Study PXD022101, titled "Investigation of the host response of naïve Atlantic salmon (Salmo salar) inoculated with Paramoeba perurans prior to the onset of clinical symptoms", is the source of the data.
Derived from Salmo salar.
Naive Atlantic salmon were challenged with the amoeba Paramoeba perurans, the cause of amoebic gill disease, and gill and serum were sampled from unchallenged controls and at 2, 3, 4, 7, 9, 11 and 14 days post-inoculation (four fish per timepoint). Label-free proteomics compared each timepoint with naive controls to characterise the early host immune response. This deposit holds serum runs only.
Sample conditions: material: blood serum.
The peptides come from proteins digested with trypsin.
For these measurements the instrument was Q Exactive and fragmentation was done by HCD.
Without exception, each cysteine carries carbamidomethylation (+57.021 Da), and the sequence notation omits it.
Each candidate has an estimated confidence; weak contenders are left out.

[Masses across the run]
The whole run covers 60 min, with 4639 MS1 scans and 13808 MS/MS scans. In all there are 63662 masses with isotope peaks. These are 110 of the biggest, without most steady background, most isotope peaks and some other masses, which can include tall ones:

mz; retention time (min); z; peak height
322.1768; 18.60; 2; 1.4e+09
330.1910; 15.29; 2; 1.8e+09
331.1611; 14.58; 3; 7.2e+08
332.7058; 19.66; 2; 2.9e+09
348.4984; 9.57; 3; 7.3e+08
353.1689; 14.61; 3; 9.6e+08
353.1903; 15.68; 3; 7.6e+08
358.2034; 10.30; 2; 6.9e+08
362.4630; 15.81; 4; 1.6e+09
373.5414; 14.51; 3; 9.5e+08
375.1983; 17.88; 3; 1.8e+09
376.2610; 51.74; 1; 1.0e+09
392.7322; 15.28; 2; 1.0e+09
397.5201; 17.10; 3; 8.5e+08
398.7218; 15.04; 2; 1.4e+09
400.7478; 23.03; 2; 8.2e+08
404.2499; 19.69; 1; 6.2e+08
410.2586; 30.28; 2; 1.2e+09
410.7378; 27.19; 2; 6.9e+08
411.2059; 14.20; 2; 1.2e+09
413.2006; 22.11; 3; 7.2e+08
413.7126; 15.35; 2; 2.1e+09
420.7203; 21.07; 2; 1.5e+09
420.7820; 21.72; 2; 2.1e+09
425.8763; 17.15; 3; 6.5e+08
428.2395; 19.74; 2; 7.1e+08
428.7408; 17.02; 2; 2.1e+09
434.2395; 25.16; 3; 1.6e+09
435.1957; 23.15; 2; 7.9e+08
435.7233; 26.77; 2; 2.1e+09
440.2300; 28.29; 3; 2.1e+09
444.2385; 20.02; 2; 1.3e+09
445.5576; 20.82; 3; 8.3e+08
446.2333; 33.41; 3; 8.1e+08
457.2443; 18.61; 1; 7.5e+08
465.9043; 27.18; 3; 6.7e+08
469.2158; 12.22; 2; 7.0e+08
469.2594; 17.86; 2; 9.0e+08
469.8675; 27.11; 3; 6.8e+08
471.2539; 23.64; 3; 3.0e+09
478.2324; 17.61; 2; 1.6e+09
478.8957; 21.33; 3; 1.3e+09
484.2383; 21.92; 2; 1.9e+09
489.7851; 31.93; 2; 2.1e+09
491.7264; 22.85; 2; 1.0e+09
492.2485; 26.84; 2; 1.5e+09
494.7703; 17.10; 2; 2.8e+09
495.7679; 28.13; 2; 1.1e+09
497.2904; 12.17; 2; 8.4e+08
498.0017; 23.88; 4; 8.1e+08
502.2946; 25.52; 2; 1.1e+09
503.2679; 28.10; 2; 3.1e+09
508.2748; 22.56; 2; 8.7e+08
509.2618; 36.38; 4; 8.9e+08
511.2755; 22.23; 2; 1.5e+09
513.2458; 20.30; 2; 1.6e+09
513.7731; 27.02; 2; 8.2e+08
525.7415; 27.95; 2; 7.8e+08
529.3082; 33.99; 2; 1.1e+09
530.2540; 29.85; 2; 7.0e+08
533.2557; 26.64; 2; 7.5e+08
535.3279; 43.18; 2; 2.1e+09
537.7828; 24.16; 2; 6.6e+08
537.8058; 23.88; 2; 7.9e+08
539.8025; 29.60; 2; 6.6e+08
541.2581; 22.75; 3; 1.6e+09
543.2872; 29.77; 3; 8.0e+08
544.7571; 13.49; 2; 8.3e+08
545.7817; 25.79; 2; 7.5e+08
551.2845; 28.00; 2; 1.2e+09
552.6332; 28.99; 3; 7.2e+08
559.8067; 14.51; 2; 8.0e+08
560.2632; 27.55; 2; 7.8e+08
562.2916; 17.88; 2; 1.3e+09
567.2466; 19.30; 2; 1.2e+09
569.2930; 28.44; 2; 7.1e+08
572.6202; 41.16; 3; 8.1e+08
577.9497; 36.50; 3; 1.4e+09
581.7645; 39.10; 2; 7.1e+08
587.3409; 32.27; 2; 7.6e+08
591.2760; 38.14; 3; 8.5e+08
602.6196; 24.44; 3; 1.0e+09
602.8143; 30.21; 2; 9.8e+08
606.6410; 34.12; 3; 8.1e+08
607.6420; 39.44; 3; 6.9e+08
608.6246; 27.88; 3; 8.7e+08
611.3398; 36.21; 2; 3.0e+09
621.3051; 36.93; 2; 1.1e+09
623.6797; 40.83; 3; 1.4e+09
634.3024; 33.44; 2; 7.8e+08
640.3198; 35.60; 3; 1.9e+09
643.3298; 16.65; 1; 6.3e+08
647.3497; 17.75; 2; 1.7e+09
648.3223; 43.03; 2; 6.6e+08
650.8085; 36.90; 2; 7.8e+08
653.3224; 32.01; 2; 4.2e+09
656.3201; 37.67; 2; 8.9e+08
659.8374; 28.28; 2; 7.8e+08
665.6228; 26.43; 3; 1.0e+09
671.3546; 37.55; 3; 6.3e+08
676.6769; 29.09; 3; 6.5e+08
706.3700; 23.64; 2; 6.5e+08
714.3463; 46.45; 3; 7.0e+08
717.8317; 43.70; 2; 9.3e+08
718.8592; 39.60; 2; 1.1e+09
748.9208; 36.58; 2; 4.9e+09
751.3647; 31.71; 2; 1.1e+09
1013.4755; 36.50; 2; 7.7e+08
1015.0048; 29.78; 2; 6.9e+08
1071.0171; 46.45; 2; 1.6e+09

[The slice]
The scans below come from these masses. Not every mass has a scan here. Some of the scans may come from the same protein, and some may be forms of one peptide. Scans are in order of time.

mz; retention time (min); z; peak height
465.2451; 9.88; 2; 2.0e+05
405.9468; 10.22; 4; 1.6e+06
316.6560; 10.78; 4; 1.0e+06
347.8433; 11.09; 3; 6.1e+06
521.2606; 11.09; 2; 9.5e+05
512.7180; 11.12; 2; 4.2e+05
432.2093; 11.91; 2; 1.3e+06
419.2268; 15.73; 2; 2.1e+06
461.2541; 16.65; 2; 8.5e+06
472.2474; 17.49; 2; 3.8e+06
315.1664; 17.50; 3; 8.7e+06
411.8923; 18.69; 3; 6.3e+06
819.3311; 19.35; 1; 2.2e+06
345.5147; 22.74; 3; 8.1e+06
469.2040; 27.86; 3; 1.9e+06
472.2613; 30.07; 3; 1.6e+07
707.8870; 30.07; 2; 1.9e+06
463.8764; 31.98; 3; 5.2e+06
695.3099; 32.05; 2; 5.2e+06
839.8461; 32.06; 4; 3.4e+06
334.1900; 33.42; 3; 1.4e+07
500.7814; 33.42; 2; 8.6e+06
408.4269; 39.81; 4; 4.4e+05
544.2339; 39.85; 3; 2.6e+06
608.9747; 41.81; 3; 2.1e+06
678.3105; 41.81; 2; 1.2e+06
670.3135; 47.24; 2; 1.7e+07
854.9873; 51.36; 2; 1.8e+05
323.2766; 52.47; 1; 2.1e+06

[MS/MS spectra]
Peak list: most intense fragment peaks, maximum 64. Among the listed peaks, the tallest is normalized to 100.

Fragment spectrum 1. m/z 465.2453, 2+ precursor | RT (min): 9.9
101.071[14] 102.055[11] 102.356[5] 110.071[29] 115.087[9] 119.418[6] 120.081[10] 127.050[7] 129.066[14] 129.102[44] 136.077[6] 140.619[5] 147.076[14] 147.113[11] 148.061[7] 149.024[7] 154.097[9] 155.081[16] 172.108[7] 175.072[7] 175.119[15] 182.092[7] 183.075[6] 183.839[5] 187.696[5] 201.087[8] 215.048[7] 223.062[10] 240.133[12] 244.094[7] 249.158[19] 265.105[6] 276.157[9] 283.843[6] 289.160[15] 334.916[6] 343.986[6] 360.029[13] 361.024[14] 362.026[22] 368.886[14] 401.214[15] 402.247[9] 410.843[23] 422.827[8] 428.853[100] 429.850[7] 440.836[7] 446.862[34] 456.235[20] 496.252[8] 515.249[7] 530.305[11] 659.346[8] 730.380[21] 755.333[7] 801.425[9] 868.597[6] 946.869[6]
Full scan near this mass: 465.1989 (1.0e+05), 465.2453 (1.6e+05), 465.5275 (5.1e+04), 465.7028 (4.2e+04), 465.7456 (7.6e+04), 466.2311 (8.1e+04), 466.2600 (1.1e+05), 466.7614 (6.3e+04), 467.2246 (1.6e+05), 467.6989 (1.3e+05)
Best hit: QAAEQINR
Chance of being right: 99%
Competing matches: none
Identified fragments:
| m/z | ion |
|---|---|
| 101.071 | a1 |
| 102.055 | imm E |
| 172.108 | a2 |
| 175.119 | y1 |
| 182.092 | b2-H2O |
| 183.075 | b2-NH3 |
| 289.160 | y2 |
| 401.214 | y7^2 |
| 402.247 | y3 |
| 456.235 | prec-H2O^2 |
| 530.305 | y4 |
| 659.346 | y5 |
| 730.380 | y6 |
| 801.425 | y7 |

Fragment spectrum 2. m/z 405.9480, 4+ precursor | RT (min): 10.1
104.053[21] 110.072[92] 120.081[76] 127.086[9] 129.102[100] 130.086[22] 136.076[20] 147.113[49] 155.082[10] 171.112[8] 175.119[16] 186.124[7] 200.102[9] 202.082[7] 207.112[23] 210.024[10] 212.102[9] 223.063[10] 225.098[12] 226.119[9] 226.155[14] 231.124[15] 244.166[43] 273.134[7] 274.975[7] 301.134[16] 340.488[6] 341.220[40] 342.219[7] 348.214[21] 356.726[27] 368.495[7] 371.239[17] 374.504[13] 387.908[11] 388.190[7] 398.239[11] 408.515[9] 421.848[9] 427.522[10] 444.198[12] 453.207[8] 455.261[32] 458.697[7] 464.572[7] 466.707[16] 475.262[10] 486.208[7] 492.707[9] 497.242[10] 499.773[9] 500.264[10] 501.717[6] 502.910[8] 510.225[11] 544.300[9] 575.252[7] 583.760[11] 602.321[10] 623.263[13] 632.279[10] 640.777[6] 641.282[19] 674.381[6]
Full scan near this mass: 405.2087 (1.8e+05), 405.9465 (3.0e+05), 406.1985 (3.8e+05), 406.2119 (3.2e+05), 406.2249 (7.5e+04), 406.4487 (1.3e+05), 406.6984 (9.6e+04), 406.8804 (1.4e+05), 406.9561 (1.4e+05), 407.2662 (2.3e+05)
Best hit: NDKHYHHSFGGPPK
Chance of being right: 99%
Competing matches: none
Identified fragments:
| m/z | ion |
|---|---|
| 110.072 | imm H |
| 120.081 | imm F |
| 127.086 | internal GP-CO |
| 129.102 | y1-H2O |
| 130.086 | y1-NH3 |
| 136.076 | imm Y |
| 147.113 | y1 |
| 155.082 | internal GP |
| 171.112 | y3^2 |
| 202.082 | a2 |
| 212.102 | internal GGP |
| 225.098 | internal HS |
| 226.155 | y2-H2O |
| 244.166 | y2 |
| 340.488 | b8^3 |
| 341.220 | y3 |
| 398.239 | y4 |
| 408.515 | b10^3 |
| 427.522 | b11^3 |
| 455.261 | y5 |
| 464.572 | y12^3 |
| 466.707 | b7^2 |
| 501.717 | b8-NH3^2 |
| 502.910 | y13^3 |
| 510.225 | b8^2 |
| 575.252 | b9-NH3^2 |
| 583.760 | b9^2 |
| 602.321 | y6 |
| 640.777 | b11^2 |

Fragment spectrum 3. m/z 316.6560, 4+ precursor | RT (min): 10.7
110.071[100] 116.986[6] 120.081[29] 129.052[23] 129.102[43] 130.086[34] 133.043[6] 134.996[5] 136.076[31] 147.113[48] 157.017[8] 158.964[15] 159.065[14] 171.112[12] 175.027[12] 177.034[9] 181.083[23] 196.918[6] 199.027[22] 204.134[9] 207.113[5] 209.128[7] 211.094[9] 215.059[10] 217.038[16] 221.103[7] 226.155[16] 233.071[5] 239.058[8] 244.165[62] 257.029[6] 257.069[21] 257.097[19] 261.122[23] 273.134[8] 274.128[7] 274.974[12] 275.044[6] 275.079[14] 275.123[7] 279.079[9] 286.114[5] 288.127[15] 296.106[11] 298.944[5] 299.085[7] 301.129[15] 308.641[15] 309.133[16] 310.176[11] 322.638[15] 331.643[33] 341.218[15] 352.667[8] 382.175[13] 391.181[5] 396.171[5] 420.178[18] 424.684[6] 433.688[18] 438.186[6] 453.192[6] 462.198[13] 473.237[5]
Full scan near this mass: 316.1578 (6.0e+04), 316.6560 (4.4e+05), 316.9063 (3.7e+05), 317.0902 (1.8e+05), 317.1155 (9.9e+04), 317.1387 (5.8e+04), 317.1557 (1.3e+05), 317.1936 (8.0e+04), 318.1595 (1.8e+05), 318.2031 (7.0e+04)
Against scan 2, this peptide measures about 357.17 Da lighter. The peaks in common include that scan's y1, y2, y3 and y3^2. Shifted by that mass, divided by the ion's charge: scan 2's b7^2 to 288.127 (b4^2 here), b8^2 to 331.643 (b5^2 here), b11^2 to 462.198 (b8^2 here).
Best hit: HYHHSFGGPPK
Chance of being right: 99%
Competing matches: none
Identified fragments:
| m/z | ion |
|---|---|
| 110.071 | imm H |
| 120.081 | imm F |
| 129.102 | y1-H2O |
| 130.086 | y1-NH3 |
| 136.076 | imm Y |
| 147.113 | y1 |
| 171.112 | y3^2 |
| 226.155 | y2-H2O |
| 244.165 | y2 |
| 273.134 | a2 |
| 275.123 | internal HH |
| 288.127 | b4^2 |
| 301.129 | b2 |
| 322.638 | b5-H2O^2 |
| 331.643 | b5^2 |
| 341.218 | y3 |
| 396.171 | b6-H2O^2 |
| 420.178 | b3-H2O |
| 424.684 | b7-H2O^2 |
| 433.688 | b7^2 |
| 438.186 | b3 |
| 453.192 | b8-H2O^2 |
| 462.198 | b8^2 |
| 473.237 | y9-H2O^2 |

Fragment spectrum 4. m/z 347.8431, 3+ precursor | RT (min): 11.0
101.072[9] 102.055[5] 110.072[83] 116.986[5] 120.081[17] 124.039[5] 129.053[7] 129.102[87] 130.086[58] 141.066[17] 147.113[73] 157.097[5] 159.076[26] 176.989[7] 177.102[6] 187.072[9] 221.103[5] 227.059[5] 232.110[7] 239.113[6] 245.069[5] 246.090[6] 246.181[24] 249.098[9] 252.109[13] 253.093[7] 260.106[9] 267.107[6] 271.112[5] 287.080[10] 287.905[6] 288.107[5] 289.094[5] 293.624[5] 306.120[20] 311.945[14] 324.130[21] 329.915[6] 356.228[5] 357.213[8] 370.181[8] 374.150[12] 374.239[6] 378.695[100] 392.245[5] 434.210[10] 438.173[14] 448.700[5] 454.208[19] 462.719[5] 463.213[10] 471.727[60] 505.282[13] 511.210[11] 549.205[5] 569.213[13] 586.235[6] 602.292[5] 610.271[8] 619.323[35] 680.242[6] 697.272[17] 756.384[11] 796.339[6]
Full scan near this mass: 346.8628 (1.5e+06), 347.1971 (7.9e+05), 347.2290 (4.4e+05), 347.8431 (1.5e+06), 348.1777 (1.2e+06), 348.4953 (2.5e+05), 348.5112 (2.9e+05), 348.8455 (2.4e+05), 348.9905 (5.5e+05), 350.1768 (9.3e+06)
Best hit: VGEHNMQVK
Chance of being right: 99%
Competing matches: none
Identified fragments:
| m/z | ion |
|---|---|
| 101.072 | imm Q |
| 102.055 | imm E |
| 110.072 | imm H |
| 129.102 | a2 |
| 130.086 | y1-NH3 |
| 147.113 | y1 |
| 157.097 | b2 |
| 159.076 | internal GE-CO |
| 187.072 | internal GE |
| 232.110 | internal MQ-CO |
| 239.113 | internal EH-CO |
| 246.090 | internal NM |
| 246.181 | y2 |
| 249.098 | internal EH-H2O |
| 252.109 | internal HN |
| 260.106 | internal MQ |
| 267.107 | internal EH |
| 306.120 | internal GEH-H2O |
| 324.130 | internal GEH |
| 356.228 | y3-H2O |
| 357.213 | y3-NH3 |
| 370.181 | y6-NH3^2 |
| 374.150 | internal NMQ |
| 374.239 | y3 |
| 378.695 | y6^2 |
| 434.210 | y7-H2O^2 |
| 438.173 | internal GEHN |
| 462.719 | y8-H2O^2 |
| 463.213 | y8-NH3^2 |
| 471.727 | y8^2 |
| 505.282 | y4 |
| 511.210 | internal HNMQ |
| 602.292 | y5-NH3 |
| 619.323 | y5 |
| 756.384 | y6 |
| 796.339 | b7 |

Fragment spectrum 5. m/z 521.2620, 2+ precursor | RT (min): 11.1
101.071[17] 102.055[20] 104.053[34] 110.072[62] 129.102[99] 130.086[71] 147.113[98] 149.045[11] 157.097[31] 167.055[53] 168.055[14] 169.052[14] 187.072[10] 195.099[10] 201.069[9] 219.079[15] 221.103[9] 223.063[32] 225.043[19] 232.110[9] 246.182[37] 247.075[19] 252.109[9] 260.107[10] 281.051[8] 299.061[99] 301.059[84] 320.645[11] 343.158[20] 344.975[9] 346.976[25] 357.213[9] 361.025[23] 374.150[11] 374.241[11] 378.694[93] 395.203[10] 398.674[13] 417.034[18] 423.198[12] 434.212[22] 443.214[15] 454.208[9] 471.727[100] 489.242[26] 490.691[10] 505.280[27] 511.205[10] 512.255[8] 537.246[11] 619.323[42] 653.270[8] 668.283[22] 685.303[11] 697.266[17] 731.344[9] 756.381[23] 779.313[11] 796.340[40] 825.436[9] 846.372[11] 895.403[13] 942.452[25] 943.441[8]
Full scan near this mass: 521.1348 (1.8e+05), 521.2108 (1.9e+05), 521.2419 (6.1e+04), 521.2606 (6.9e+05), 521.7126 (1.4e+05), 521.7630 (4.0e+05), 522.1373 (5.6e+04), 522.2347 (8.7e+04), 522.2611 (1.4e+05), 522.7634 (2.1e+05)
Same neutral mass as scan 4, in a different charge state and at about the same time. Recurring here: scan 4's y1, y2, y3, y4, y5, y6, y6^2 and y8^2.
Best hit: VGEHNMQVK
Chance of being right: 99%
Competing matches: none
Identified fragments:
| m/z | ion |
|---|---|
| 101.071 | imm Q |
| 102.055 | imm E |
| 104.053 | imm M |
| 110.072 | imm H |
| 129.102 | a2 |
| 130.086 | y1-NH3 |
| 147.113 | y1 |
| 157.097 | b2 |
| 187.072 | internal GE |
| 232.110 | internal MQ-CO |
| 246.182 | y2 |
| 252.109 | internal HN |
| 260.107 | internal MQ |
| 357.213 | y3-NH3 |
| 374.150 | internal NMQ |
| 374.241 | y3 |
| 378.694 | y6^2 |
| 395.203 | a4 |
| 398.674 | b7^2 |
| 423.198 | b4 |
| 434.212 | y7-H2O^2 |
| 443.214 | y7^2 |
| 471.727 | y8^2 |
| 505.280 | y4 |
| 511.205 | internal HNMQ |
| 512.255 | prec-H2O^2 |
| 537.246 | b5 |
| 619.323 | y5 |
| 668.283 | b6 |
| 756.381 | y6 |
| 779.313 | b7-NH3 |
| 796.340 | b7 |
| 895.403 | b8 |
| 942.452 | y8 |

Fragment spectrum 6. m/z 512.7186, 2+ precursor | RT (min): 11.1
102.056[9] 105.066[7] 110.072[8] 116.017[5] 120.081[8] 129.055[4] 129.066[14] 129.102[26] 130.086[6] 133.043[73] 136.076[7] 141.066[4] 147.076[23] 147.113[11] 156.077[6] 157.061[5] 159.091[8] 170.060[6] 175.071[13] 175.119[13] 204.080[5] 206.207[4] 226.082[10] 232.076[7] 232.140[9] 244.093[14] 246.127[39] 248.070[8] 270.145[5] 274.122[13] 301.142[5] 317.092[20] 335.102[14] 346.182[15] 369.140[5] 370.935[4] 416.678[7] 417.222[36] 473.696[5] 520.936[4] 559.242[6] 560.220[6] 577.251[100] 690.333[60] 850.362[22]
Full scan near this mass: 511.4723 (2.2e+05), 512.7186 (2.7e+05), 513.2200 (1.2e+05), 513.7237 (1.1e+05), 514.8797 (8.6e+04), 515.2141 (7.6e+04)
Best hit: SSCHTGYGR
Chance of being right: 55%
Competing matches: none
Identified fragments:
| m/z | ion |
|---|---|
| 110.072 | imm H |
| 133.043 | imm C(cam) |
| 136.076 | imm Y |
| 147.076 | a2 |
| 157.061 | b2-H2O |
| 175.071 | b2 |
| 175.119 | y1 |
| 232.140 | y2 |
| 317.092 | b3-H2O |
| 335.102 | b3 |
| 416.678 | y7-H2O^2 |
| 690.333 | y6 |
| 850.362 | y7 |

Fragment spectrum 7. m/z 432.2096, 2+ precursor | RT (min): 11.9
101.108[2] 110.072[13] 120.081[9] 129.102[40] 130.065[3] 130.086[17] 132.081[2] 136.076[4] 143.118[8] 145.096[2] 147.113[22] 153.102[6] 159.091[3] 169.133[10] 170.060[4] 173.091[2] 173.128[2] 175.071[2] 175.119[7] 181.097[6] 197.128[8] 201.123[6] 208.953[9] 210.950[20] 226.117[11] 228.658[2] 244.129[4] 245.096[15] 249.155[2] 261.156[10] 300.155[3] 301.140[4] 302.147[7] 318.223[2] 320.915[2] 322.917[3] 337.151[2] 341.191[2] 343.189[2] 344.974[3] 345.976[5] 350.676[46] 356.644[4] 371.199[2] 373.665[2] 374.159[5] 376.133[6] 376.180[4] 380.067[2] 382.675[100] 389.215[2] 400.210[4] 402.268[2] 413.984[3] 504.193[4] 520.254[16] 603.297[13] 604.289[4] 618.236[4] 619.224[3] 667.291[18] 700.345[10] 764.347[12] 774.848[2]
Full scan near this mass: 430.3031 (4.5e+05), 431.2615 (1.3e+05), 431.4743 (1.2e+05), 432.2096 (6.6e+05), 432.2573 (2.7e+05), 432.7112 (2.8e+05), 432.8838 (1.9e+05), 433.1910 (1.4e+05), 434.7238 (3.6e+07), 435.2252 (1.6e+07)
Best hit: VPM[Oxidation]MQNK
Chance of being right: 98%
Competing matches: none
Identified fragments:
| m/z | ion |
|---|---|
| 101.108 | imm K |
| 129.102 | y1-H2O |
| 130.086 | y1-NH3 |
| 147.113 | y1 |
| 169.133 | a2 |
| 197.128 | b2 |
| 244.129 | y2-NH3 |
| 245.096 | internal PM[Oxidation] |
| 261.156 | y2 |
| 350.676 | y6-CH4SO^2 |
| 374.159 | y6-NH3^2 |
| 376.133 | internal PM[Oxidation]M |
| 382.675 | y6^2 |
| 389.215 | y3 |
| 400.210 | prec-CH4SO^2 |
| 504.193 | internal PM[Oxidation]MQ |
| 520.254 | y4 |
| 603.297 | y5-CH4SO |
| 618.236 | internal PM[Oxidation]MQN |
| 667.291 | y5 |
| 700.345 | y6-CH4SO |
| 764.347 | y6 |

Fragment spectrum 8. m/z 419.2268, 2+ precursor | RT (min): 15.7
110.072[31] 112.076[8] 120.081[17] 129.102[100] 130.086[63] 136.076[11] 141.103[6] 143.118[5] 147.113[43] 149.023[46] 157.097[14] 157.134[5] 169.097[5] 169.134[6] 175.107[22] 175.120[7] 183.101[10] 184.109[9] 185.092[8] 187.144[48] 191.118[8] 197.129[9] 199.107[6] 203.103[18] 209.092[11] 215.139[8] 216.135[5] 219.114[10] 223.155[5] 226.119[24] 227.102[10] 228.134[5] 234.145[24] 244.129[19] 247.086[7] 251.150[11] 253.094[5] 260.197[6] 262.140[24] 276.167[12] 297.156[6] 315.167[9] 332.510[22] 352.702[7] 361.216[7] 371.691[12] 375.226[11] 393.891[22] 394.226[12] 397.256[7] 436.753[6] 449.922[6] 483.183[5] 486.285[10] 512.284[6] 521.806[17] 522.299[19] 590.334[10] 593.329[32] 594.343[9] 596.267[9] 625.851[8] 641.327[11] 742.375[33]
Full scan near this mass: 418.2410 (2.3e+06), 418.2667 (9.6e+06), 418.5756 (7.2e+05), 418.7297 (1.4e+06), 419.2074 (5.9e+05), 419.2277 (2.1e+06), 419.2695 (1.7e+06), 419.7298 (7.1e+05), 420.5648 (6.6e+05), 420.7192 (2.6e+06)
Best hit: DKAFLDK selected as M+1
Chance of being right: 90%
Competing matches: none
Identified fragments:
| m/z | ion |
|---|---|
| 120.081 | imm F |
| 129.102 | y1-H2O |
| 130.086 | y1-NH3 |
| 147.113 | y1 |
| 216.135 | a2 |
| 226.119 | b2-H2O |
| 227.102 | b2-NH3 |
| 244.129 | b2 |
| 262.140 | y2 |
| 297.156 | b3-H2O |
| 315.167 | b3 |
| 352.702 | y6-NH3^2 |
| 361.216 | y6^2 |
| 375.226 | y3 |
| 593.329 | y5 |

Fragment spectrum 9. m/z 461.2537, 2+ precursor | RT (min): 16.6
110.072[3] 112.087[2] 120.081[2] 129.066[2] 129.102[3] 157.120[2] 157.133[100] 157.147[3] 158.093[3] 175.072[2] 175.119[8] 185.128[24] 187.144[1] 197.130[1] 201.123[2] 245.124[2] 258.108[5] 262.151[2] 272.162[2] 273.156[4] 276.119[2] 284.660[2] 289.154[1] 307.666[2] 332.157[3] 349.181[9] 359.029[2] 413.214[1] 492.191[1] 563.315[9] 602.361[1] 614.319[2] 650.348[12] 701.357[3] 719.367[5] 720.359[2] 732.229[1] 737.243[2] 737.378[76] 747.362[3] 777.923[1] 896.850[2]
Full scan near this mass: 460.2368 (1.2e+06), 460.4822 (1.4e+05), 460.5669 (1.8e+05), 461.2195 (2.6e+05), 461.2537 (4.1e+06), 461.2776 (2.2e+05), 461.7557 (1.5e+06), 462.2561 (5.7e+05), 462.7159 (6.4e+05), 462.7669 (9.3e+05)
Best hit: AISSTLSSR
Chance of being right: 99%
Competing matches: none
Identified fragments:
| m/z | ion |
|---|---|
| 112.087 | imm R-NH3 |
| 157.133 | a2 |
| 158.093 | y1-NH3 |
| 175.072 | internal SS |
| 175.119 | y1 |
| 185.128 | b2 |
| 201.123 | internal IS |
| 245.124 | y2-NH3 |
| 258.108 | internal SST-H2O |
| 262.151 | y2 |
| 272.162 | b3 |
| 273.156 | y5-H2O^2 |
| 276.119 | internal SST |
| 332.157 | y3-NH3 |
| 349.181 | y3 |
| 563.315 | y5 |
| 650.348 | y6 |
| 719.367 | y7-H2O |
| 720.359 | y7-NH3 |
| 737.378 | y7 |

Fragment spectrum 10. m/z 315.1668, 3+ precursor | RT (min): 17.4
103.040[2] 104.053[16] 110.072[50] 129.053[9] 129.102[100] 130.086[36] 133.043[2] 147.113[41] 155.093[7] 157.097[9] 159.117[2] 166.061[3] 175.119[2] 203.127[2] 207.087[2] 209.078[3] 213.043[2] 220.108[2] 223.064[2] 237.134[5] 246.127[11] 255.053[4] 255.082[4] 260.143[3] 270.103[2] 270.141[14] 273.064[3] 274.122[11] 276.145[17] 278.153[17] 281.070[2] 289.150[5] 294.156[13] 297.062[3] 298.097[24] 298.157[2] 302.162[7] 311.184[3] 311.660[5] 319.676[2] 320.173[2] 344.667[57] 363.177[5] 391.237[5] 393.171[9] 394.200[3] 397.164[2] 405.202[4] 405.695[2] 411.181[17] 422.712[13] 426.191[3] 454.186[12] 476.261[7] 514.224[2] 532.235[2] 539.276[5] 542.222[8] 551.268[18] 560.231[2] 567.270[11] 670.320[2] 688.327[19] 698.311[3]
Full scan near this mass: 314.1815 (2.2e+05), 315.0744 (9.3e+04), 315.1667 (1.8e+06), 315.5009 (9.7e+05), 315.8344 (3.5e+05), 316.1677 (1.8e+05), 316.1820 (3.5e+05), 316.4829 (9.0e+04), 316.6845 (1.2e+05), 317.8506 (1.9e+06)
Best hit: VGVHCIMK
Chance of being right: 99%
Competing matches: none
Identified fragments:
| m/z | ion |
|---|---|
| 104.053 | imm M |
| 110.072 | imm H |
| 129.102 | a2 |
| 130.086 | y1-NH3 |
| 133.043 | imm C(cam) |
| 147.113 | y1 |
| 157.097 | b2 |
| 237.134 | internal VH |
| 246.127 | internal CI-CO |
| 260.143 | y2-H2O |
| 270.103 | internal HC-CO |
| 274.122 | internal CI |
| 278.153 | y2 |
| 294.156 | internal GVH |
| 298.097 | internal HC |
| 344.667 | y5^2 |
| 391.237 | y3 |
| 394.200 | y6^2 |
| 397.164 | internal VHC |
| 411.181 | internal HCI |
| 422.712 | y7^2 |
| 454.186 | internal GVHC |
| 542.222 | internal HCIM |
| 551.268 | y4 |
| 688.327 | y5 |

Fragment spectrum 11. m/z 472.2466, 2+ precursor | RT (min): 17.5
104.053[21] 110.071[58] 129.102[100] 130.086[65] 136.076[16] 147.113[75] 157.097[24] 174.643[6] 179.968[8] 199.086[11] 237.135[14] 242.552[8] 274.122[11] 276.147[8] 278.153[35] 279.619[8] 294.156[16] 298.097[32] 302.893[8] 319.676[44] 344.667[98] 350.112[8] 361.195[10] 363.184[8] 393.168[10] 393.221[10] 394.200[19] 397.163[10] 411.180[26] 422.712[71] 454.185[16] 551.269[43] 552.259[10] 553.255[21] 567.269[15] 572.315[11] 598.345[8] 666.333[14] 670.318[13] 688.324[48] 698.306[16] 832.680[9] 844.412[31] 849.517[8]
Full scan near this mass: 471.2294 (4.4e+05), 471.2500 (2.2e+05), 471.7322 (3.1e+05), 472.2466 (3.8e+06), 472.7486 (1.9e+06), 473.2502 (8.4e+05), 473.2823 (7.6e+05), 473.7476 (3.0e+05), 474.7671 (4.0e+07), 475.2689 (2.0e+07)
The same neutral mass as scan 10, at another charge and at about the same time. The peaks in common include that scan's b2, y1, y2, y4, y5, y5^2, y6^2 and y7^2.
Best hit: VGVHCIMK
Chance of being right: 99%
Competing matches: none
Identified fragments:
| m/z | ion |
|---|---|
| 104.053 | imm M |
| 110.071 | imm H |
| 129.102 | a2 |
| 130.086 | y1-NH3 |
| 147.113 | y1 |
| 157.097 | b2 |
| 237.135 | internal VH |
| 274.122 | internal CI |
| 278.153 | y2 |
| 294.156 | internal GVH |
| 298.097 | internal HC |
| 344.667 | y5^2 |
| 393.221 | b4 |
| 394.200 | y6^2 |
| 397.163 | internal VHC |
| 411.180 | internal HCI |
| 422.712 | y7^2 |
| 454.185 | internal GVHC |
| 551.269 | y4 |
| 553.255 | b5 |
| 666.333 | b6 |
| 688.324 | y5 |
| 844.412 | y7 |

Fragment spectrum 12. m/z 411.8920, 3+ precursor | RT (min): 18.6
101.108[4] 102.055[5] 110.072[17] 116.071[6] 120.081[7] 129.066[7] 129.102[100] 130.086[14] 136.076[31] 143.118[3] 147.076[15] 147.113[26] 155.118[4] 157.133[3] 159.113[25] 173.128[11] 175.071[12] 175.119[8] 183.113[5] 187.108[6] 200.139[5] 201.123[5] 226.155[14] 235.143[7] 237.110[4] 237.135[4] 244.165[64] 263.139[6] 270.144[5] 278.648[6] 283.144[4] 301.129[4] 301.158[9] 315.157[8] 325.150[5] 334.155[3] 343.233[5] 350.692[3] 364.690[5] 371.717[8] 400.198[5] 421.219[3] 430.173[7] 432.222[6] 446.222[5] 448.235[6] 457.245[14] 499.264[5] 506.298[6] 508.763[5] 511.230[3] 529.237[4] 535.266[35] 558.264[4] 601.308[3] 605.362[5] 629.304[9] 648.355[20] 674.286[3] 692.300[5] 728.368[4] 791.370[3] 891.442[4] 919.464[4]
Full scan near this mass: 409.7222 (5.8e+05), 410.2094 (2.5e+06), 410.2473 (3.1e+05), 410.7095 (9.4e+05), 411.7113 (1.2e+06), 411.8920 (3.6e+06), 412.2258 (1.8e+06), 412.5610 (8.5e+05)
Best hit: AKEYHVYVPK
Chance of being right: 99%
Competing matches: none
Identified fragments:
| m/z | ion |
|---|---|
| 101.108 | imm K |
| 102.055 | imm E |
| 110.072 | imm H |
| 129.102 | y1-H2O |
| 130.086 | y1-NH3 |
| 136.076 | imm Y |
| 147.113 | y1 |
| 183.113 | b2-NH3 |
| 200.139 | b2 |
| 226.155 | y2-H2O |
| 244.165 | y2 |
| 315.157 | b5^2 |
| 343.233 | y3 |
| 364.690 | b6^2 |
| 371.717 | y6^2 |
| 400.198 | internal YHV |
| 430.173 | internal EYH |
| 446.222 | b7^2 |
| 499.264 | internal HVYV |
| 506.298 | y4 |
| 508.763 | y8-H2O^2 |
| 529.237 | internal EYHV |
| 558.264 | internal KEYH |
| 601.308 | a5 |
| 605.362 | y5 |
| 629.304 | b5 |
| 728.368 | b6 |
| 891.442 | b7 |

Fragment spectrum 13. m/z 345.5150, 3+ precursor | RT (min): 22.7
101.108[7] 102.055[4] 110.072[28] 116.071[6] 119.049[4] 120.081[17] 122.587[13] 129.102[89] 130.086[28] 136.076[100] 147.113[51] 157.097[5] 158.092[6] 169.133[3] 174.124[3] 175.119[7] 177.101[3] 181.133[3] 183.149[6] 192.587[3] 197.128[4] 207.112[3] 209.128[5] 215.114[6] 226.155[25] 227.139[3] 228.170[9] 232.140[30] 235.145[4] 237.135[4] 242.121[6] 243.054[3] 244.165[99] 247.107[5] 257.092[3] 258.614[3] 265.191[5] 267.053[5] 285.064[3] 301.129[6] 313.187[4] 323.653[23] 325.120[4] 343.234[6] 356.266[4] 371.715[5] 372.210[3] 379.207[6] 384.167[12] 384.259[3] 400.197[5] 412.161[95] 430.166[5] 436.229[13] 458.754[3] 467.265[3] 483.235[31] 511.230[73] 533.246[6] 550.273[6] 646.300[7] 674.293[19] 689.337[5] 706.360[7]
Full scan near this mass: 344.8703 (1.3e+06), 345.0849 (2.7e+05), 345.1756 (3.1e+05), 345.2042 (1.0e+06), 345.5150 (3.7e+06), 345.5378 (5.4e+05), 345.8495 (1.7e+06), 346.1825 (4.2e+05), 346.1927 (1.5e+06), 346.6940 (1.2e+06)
Compared with scan 12, this peptide measures about 199.13 Da lighter. Shared peaks include scan 12's y1, y2, y3 and y6^2.
Best hit: EYHVYVPK
Chance of being right: 99%
Competing matches: none
Identified fragments:
| m/z | ion |
|---|---|
| 101.108 | imm K |
| 102.055 | a1 |
| 110.072 | imm H |
| 122.587 | y2^2 |
| 129.102 | y1-H2O |
| 130.086 | y1-NH3 |
| 136.076 | imm Y |
| 147.113 | y1 |
| 169.133 | internal VP-CO |
| 197.128 | internal VP |
| 226.155 | y2-H2O |
| 227.139 | y2-NH3 |
| 237.135 | internal HV |
| 244.165 | y2 |
| 301.129 | internal YH |
| 343.234 | y3 |
| 371.715 | y6^2 |
| 400.197 | internal YHV |
| 412.161 | b3-H2O |
| 511.230 | b4-H2O |
| 674.293 | b5-H2O |
Likely co-fragmented peptide: VKVGVNGFGR (3+, m/z 344.87): y1 175.119, b2 228.170, y2 232.140, y3 379.207, b4 384.259, y4 436.229, y5 550.273, y7 706.360

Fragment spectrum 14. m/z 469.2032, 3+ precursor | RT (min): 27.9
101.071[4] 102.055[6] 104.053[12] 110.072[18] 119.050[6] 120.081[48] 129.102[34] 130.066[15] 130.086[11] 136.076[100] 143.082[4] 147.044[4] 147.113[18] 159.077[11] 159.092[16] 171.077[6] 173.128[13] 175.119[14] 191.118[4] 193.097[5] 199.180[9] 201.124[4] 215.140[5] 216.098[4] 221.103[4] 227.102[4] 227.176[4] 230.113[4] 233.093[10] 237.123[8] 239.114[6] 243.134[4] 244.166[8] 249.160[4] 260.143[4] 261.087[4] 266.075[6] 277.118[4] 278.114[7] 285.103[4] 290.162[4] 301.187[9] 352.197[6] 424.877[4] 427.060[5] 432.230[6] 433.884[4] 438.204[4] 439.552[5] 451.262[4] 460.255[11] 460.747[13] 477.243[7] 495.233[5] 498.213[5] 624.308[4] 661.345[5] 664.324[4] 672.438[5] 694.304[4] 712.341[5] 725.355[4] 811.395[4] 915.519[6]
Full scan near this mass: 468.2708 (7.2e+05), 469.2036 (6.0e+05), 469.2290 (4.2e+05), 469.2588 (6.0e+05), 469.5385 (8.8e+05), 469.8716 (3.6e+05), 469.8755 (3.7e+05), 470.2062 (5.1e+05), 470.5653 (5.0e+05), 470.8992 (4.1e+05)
Best hit: HM[Oxidation]VNVDMMMGPK
Chance of being right: 90%
Competing matches: none
Identified fragments:
| m/z | ion |
|---|---|
| 104.053 | imm M |
| 110.072 | imm H |
| 129.102 | y1-H2O |
| 130.086 | y1-NH3 |
| 147.113 | y1 |
| 221.103 | b2-CH4SO |
| 244.166 | y2 |
| 285.103 | b2 |
| 301.187 | y3 |
| 432.230 | y4 |
| 498.213 | b4 |
| 694.304 | y6 |

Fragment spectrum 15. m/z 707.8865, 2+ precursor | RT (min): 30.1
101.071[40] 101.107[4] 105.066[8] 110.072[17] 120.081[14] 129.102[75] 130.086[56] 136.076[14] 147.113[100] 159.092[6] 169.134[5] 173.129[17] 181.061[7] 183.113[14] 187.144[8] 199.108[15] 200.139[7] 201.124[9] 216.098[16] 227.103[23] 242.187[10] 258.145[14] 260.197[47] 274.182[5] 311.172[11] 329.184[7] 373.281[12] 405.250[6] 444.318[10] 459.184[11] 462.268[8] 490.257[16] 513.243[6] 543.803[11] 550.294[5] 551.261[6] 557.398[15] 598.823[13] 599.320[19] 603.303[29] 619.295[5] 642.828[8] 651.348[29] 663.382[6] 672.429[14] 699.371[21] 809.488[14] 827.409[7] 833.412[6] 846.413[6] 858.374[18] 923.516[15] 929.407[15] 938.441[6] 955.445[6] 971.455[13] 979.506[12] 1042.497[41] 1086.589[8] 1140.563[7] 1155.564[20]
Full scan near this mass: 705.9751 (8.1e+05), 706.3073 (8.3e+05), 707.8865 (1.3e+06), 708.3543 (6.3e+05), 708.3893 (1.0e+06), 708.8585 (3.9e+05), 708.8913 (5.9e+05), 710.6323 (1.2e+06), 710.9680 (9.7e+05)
Best hit: ISQYNHDIALLK
Chance of being right: 99%
Competing matches: none
Identified fragments:
| m/z | ion |
|---|---|
| 101.071 | imm Q |
| 101.107 | imm K |
| 110.072 | imm H |
| 129.102 | y1-H2O |
| 130.086 | y1-NH3 |
| 136.076 | imm Y |
| 147.113 | y1 |
| 173.129 | a2 |
| 183.113 | b2-H2O |
| 201.124 | b2 |
| 216.098 | internal SQ |
| 242.187 | y2-H2O |
| 260.197 | y2 |
| 311.172 | b3-H2O |
| 329.184 | b3 |
| 373.281 | y3 |
| 405.250 | y7^2 |
| 444.318 | y4 |
| 462.268 | y8^2 |
| 513.243 | b9-NH3^2 |
| 543.803 | y9^2 |
| 557.398 | y5 |
| 598.823 | y10-H2O^2 |
| 599.320 | y10-NH3^2 |
| 642.828 | y11-NH3^2 |
| 651.348 | y11^2 |
| 672.429 | y6 |
| 699.371 | prec-NH3^2 |
| 809.488 | y7 |
| 858.374 | b7 |
| 923.516 | y8 |
| 971.455 | b8 |
| 1042.497 | b9 |
| 1086.589 | y9 |
| 1155.564 | b10 |

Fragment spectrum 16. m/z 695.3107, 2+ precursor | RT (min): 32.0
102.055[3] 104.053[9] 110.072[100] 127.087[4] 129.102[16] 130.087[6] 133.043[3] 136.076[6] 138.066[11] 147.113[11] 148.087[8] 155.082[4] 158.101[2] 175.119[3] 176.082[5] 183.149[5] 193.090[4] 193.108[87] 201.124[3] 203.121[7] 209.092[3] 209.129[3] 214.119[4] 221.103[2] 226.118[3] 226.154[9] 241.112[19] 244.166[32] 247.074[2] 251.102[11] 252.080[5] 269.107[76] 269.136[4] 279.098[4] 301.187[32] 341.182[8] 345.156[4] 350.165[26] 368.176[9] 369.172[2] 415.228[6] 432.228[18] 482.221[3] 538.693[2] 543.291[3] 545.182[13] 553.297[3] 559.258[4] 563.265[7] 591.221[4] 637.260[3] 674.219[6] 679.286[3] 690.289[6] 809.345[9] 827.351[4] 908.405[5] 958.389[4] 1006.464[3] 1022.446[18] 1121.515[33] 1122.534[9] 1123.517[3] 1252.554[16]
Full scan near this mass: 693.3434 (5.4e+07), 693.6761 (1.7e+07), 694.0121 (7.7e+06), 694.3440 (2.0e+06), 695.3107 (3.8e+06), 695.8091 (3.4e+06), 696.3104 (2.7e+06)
Compared with scan 14, this peptide measures about 15.98 Da lighter. Shared peaks include scan 14's y1, y2, y3 and y4. Moved by the same mass: scan 14's b4 to 482.221.
Best hit: HMVNVDMMMGPK
Chance of being right: 99%
Competing matches: none
Identified fragments:
| m/z | ion |
|---|---|
| 104.053 | imm M |
| 110.072 | imm H |
| 127.087 | internal GP-CO |
| 129.102 | y1-H2O |
| 130.087 | y1-NH3 |
| 147.113 | y1 |
| 155.082 | internal GP |
| 214.119 | internal VN |
| 226.154 | y2-H2O |
| 241.112 | a2 |
| 244.166 | y2 |
| 247.074 | internal DM |
| 269.107 | b2 |
| 301.187 | y3 |
| 350.165 | b3-H2O |
| 368.176 | b3 |
| 432.228 | y4 |
| 482.221 | b4 |
| 563.265 | y5 |
| 679.286 | b6-NH3 |
| 809.345 | y7 |
| 827.351 | b7 |
| 908.405 | y8 |
| 958.389 | b8 |
| 1022.446 | y9 |
| 1121.515 | y10 |
| 1252.554 | y11 |

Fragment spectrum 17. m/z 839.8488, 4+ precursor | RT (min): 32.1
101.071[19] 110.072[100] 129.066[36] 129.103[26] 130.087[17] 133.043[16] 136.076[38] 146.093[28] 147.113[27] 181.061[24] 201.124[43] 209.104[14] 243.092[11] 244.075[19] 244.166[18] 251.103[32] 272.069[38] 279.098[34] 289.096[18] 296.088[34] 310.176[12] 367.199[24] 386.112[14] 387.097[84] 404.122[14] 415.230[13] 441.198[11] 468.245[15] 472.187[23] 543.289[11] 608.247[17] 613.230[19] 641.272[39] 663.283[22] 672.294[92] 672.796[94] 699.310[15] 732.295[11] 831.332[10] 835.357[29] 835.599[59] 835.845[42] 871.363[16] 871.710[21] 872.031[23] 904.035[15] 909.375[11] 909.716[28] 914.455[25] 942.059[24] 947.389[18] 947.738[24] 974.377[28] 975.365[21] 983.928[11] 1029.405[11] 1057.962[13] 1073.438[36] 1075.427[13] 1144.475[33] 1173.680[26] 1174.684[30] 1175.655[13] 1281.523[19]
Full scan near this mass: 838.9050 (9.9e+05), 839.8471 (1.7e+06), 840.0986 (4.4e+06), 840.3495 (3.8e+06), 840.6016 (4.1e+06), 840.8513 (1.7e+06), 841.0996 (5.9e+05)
Best hit: QCDINNGGCSHFCVLNAQHAVCDCATGYK
Chance of being right: 99%
Competing matches: none
Identified fragments:
| m/z | ion |
|---|---|
| 101.071 | a1 |
| 110.072 | imm H |
| 129.103 | y1-H2O |
| 130.087 | y1-NH3 |
| 133.043 | imm C(cam) |
| 136.076 | imm Y |
| 147.113 | y1 |
| 209.104 | internal HA |
| 272.069 | b2-NH3 |
| 289.096 | b2 |
| 310.176 | y2 |
| 367.199 | y3 |
| 386.112 | b3-H2O |
| 387.097 | b3-NH3 |
| 404.122 | b3 |
| 468.245 | y4 |
| 613.230 | b5-H2O |
| 641.272 | y11^2 |
| 699.310 | y6 |
| 732.295 | y13-NH3^2 |
| 835.357 | prec-H2O^4 |
| 835.599 | prec-NH3^4 |
| 835.845 | prec-NH3^4+i |
| 871.363 | y23^3 |
| 909.375 | y24^3 |
| 909.716 | y24^3+i |
| 947.389 | y25^3 |
| 974.377 | y8 |
| 983.928 | y17^2 |
| 1029.405 | b18-H2O^2 |
| 1073.438 | y9 |
| 1144.475 | y10 |
| 1281.523 | y11 |

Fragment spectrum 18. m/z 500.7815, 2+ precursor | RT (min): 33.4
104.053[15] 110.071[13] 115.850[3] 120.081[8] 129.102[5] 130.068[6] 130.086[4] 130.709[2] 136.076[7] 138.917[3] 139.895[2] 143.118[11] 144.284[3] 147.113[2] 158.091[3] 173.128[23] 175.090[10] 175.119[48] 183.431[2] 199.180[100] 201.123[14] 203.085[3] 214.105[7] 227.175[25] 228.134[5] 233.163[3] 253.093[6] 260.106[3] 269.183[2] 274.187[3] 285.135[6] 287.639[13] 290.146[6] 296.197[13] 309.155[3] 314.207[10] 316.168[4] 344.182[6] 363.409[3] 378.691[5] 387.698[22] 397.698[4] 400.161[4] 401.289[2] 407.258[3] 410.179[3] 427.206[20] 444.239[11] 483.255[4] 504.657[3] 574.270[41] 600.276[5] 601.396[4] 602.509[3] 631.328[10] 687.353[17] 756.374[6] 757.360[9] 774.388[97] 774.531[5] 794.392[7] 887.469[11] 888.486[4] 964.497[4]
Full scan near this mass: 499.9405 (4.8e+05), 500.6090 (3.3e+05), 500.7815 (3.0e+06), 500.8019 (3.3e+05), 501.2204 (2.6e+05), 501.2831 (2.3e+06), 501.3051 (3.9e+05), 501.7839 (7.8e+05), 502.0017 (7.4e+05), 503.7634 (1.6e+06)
Best hit: LLSLFHDR
Chance of being right: 99%
Competing matches: none
Identified fragments:
| m/z | ion |
|---|---|
| 110.071 | imm H |
| 120.081 | imm F |
| 158.091 | y1-NH3 |
| 173.128 | internal LS-CO |
| 175.119 | y1 |
| 199.180 | a2 |
| 201.123 | internal LS |
| 227.175 | b2 |
| 253.093 | internal HD |
| 285.135 | internal FH |
| 287.639 | y4^2 |
| 290.146 | y2 |
| 296.197 | b3-H2O |
| 314.207 | b3 |
| 344.182 | y5^2 |
| 378.691 | y6-H2O^2 |
| 387.698 | y6^2 |
| 400.161 | internal FHD |
| 410.179 | y3-NH3 |
| 427.206 | y3 |
| 444.239 | y7^2 |
| 574.270 | y4 |
| 687.353 | y5 |
| 756.374 | y6-H2O |
| 757.360 | y6-NH3 |
| 774.388 | y6 |
| 887.469 | y7 |

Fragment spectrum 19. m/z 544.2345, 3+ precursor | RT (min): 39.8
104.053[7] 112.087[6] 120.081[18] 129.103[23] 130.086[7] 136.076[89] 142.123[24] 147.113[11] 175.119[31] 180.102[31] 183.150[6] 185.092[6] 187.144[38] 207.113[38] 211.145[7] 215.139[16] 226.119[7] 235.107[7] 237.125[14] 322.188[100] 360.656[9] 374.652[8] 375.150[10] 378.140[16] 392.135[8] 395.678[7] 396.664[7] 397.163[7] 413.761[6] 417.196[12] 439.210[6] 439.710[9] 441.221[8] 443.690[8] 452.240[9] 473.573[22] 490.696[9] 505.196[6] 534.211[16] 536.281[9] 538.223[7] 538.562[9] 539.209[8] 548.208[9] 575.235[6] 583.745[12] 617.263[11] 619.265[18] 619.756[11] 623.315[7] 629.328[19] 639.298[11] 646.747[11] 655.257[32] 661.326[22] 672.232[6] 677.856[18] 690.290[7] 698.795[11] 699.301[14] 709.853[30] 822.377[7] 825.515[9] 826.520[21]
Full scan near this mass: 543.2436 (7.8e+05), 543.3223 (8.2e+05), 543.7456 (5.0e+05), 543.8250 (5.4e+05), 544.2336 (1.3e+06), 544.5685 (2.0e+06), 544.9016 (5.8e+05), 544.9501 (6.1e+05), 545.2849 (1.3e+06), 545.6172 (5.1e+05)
Best hit: AYYFAEPQSVDFR and a potassium ion in place of a proton (+37.956 Da), position not fixed by the fragments
Chance of being right: 90%
Competing matches: none
Identified fragments:
| m/z | ion |
|---|---|
| 112.087 | imm R-NH3 |
| 120.081 | imm F |
| 136.076 | imm Y |
| 175.119 | y1 |
| 207.113 | a2 |
| 235.107 | b2 |
| 322.188 | y2 |
| 536.281 | y4 |
| 538.223 | prec-H2O^3 |
| 538.562 | prec-NH3^3 |
| 617.263 | y10^2 |
| 623.315 | y5 |
| 690.290 | y11-NH3^2 |
| 698.795 | y11^2 |
| 699.301 | y11^2+i |

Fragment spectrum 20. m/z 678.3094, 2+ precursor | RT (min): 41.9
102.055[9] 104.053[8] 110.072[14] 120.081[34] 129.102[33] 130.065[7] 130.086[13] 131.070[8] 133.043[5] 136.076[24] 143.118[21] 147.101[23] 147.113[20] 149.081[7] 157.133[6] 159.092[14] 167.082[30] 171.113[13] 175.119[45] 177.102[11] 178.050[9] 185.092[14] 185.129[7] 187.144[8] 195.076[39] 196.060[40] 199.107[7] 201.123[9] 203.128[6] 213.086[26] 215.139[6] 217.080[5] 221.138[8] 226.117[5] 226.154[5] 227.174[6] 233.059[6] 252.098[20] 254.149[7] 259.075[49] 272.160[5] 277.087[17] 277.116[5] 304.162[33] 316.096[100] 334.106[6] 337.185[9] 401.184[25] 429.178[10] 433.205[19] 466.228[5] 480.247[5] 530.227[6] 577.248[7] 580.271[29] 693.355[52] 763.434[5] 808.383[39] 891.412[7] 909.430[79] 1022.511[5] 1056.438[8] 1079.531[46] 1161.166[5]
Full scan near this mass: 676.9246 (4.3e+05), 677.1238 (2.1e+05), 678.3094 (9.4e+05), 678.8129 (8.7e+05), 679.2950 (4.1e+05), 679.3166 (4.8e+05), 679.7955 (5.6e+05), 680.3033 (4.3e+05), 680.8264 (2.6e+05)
Best hit: EM[Oxidation]GLTDLFEER
Chance of being right: 99%
Competing matches: none
Identified fragments:
| m/z | ion |
|---|---|
| 102.055 | a1 |
| 104.053 | imm M |
| 120.081 | imm F |
| 143.118 | internal GL-CO |
| 171.113 | internal GL |
| 175.119 | y1 |
| 187.144 | internal LT-CO |
| 213.086 | b2-CH4SO |
| 215.139 | internal LT |
| 217.080 | internal TD |
| 254.149 | internal GLT-H2O |
| 259.075 | b2-H2O |
| 272.160 | internal GLT |
| 277.087 | b2 |
| 277.116 | internal FE |
| 304.162 | y2 |
| 316.096 | b3-H2O |
| 334.106 | b3 |
| 429.178 | b4-H2O |
| 433.205 | y3 |
| 530.227 | b5-H2O |
| 580.271 | y4 |
| 693.355 | y5 |
| 808.383 | y6 |
| 891.412 | y7-H2O |
| 909.430 | y7 |
| 1022.511 | y8 |
| 1079.531 | y9 |

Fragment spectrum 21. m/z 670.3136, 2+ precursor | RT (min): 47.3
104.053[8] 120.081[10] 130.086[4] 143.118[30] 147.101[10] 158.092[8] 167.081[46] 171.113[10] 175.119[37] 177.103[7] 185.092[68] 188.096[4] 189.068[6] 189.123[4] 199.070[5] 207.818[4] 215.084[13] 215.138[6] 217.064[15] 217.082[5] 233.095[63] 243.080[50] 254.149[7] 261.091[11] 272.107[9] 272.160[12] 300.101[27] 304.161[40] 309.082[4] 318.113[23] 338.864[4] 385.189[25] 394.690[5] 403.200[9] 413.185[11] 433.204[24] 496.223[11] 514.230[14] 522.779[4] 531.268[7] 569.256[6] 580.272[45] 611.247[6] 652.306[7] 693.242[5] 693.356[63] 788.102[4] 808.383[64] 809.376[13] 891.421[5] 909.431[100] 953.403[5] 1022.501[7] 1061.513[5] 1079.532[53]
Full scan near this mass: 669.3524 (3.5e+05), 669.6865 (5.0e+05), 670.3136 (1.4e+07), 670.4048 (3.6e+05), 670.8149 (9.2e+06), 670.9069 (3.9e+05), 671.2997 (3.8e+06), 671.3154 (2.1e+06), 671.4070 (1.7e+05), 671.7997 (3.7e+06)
Compared with scan 20, the neutral mass is about 15.99 Da lighter. Shared peaks include that scan's y1, y2, y3, y4, y5, y6, y7 and y9. Shifted by that mass: scan 20's b2 to 261.091, b3 to 318.113.
Best hit: EMGLTDLFEER
Chance of being right: 99%
Competing matches: none
Identified fragments:
| m/z | ion |
|---|---|
| 104.053 | imm M |
| 120.081 | imm F |
| 143.118 | internal GL-CO |
| 158.092 | y1-NH3 |
| 171.113 | internal GL |
| 175.119 | y1 |
| 189.068 | internal MG |
| 199.070 | internal TD-H2O |
| 215.138 | internal LT |
| 217.082 | internal TD |
| 233.095 | a2 |
| 243.080 | b2-H2O |
| 254.149 | internal GLT-H2O |
| 261.091 | b2 |
| 272.160 | internal GLT |
| 300.101 | b3-H2O |
| 304.161 | y2 |
| 318.113 | b3 |
| 403.200 | internal MGLT |
| 413.185 | b4-H2O |
| 433.204 | y3 |
| 514.230 | b5-H2O |
| 531.268 | y9-H2O^2 |
| 580.272 | y4 |
| 693.356 | y5 |
| 808.383 | y6 |
| 891.421 | y7-H2O |
| 909.431 | y7 |
| 1079.532 | y9 |

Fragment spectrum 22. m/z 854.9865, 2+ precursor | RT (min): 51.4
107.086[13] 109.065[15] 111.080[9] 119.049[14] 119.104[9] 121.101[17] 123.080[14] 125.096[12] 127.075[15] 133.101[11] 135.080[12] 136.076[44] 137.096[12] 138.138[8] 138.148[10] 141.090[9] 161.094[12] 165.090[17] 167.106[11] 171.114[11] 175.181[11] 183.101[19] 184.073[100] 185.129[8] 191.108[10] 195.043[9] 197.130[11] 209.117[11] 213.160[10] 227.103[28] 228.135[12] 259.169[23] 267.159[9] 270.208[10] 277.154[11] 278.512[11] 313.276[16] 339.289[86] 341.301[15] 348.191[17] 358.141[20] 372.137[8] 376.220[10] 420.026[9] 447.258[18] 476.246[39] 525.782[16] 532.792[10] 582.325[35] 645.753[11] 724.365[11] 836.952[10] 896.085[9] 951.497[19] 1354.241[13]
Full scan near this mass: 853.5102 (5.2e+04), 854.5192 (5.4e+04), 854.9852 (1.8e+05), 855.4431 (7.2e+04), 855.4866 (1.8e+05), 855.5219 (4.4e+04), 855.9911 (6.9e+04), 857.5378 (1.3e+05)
Best hit: unidentified

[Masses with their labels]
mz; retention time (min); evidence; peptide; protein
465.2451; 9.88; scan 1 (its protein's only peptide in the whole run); QAAEQINR; nid1a (rests on one peptide)
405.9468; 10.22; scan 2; NDKHYHHSFGGPPK; Alpha-2-antiplasmin isoform X1 (A0ABM3DLQ9)
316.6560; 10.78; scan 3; HYHHSFGGPPK; Alpha-2-antiplasmin isoform X1 (A0ABM3DLQ9)
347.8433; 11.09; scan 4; VGEHNMQVK; f9b
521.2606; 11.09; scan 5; VGEHNMQVK; f9b
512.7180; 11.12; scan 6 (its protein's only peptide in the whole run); SSCHTGYGR (uncertain); meltf, if the peptide is right (rests on one peptide)
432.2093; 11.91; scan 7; VPM[Oxidation]MQNK; Heparin cofactor 2 (A0A1S3RLE8)
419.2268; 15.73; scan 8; DKAFLDK selected as M+1; Heparin cofactor 2 (A0A1S3RLE8)
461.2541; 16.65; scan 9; AISSTLSSR; f9b
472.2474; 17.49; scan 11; VGVHCIMK; apom
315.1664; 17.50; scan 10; VGVHCIMK; apom
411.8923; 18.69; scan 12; AKEYHVYVPK; Thyroxine-binding globulin (A0A1S3PJY5)
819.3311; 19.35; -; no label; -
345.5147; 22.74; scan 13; EYHVYVPK; Thyroxine-binding globulin (A0A1S3PJY5)
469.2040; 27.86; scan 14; HM[Oxidation]VNVDMMMGPK; Alpha-2-antiplasmin isoform X1 (A0ABM3DLQ9)
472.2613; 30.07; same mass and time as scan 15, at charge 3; ISQYNHDIALLK; f9b
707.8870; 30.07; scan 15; ISQYNHDIALLK; f9b
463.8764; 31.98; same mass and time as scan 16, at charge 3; HMVNVDMMMGPK; Alpha-2-antiplasmin isoform X1 (A0ABM3DLQ9)
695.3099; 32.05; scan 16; HMVNVDMMMGPK; Alpha-2-antiplasmin isoform X1 (A0ABM3DLQ9)
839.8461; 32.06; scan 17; QCDINNGGCSHFCVLNAQHAVCDCATGYK; f9b
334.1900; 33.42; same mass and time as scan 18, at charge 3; LLSLFHDR; Heparin cofactor 2 (A0A1S3RLE8)
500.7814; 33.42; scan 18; LLSLFHDR; Heparin cofactor 2 (A0A1S3RLE8)
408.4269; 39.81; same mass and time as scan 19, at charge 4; AYYFAEPQSVDFR, carrying a potassium ion in place of a proton (+37.956 Da) at an undetermined site; Heparin cofactor 2 (A0A1S3RLE8)
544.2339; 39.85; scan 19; AYYFAEPQSVDFR with a potassium ion in place of a proton (+37.956 Da); the site is not settled; Heparin cofactor 2 (A0A1S3RLE8)
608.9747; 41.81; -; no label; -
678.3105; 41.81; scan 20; EM[Oxidation]GLTDLFEER; Heparin cofactor 2 (A0A1S3RLE8)
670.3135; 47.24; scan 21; EMGLTDLFEER; Heparin cofactor 2 (A0A1S3RLE8)
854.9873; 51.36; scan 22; no label; -
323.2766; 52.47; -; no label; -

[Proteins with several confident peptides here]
- Scans 2, 3, 14 and 16: 3 peptides of Alpha-2-antiplasmin isoform X1 (LOC106581172, A0ABM3DLQ9). These scans cover residues 283-294 and 484-497 of its 497 residues.
- Scans 4, 5, 9, 15 and 17: 4 peptides of Coagulation factor IX (f9b, A0A1S3RIB5). These scans cover residues 130-158, 180-188, 332-340 and 362-373 of its 525 residues.
- Scans 7, 8, 18, 19, 20 and 21: 5 peptides of Heparin cofactor 2 (LOC106603687, A0A1S3RLE8). These scans cover residues 127-134, 256-275, 337-343 and 425-435 of its 513 residues.
- Scans 12 and 13: 2 peptides of Thyroxine-binding globulin (LOC106585699, A0A1S3PJY5). These scans cover residues 384-393 of its 499 residues.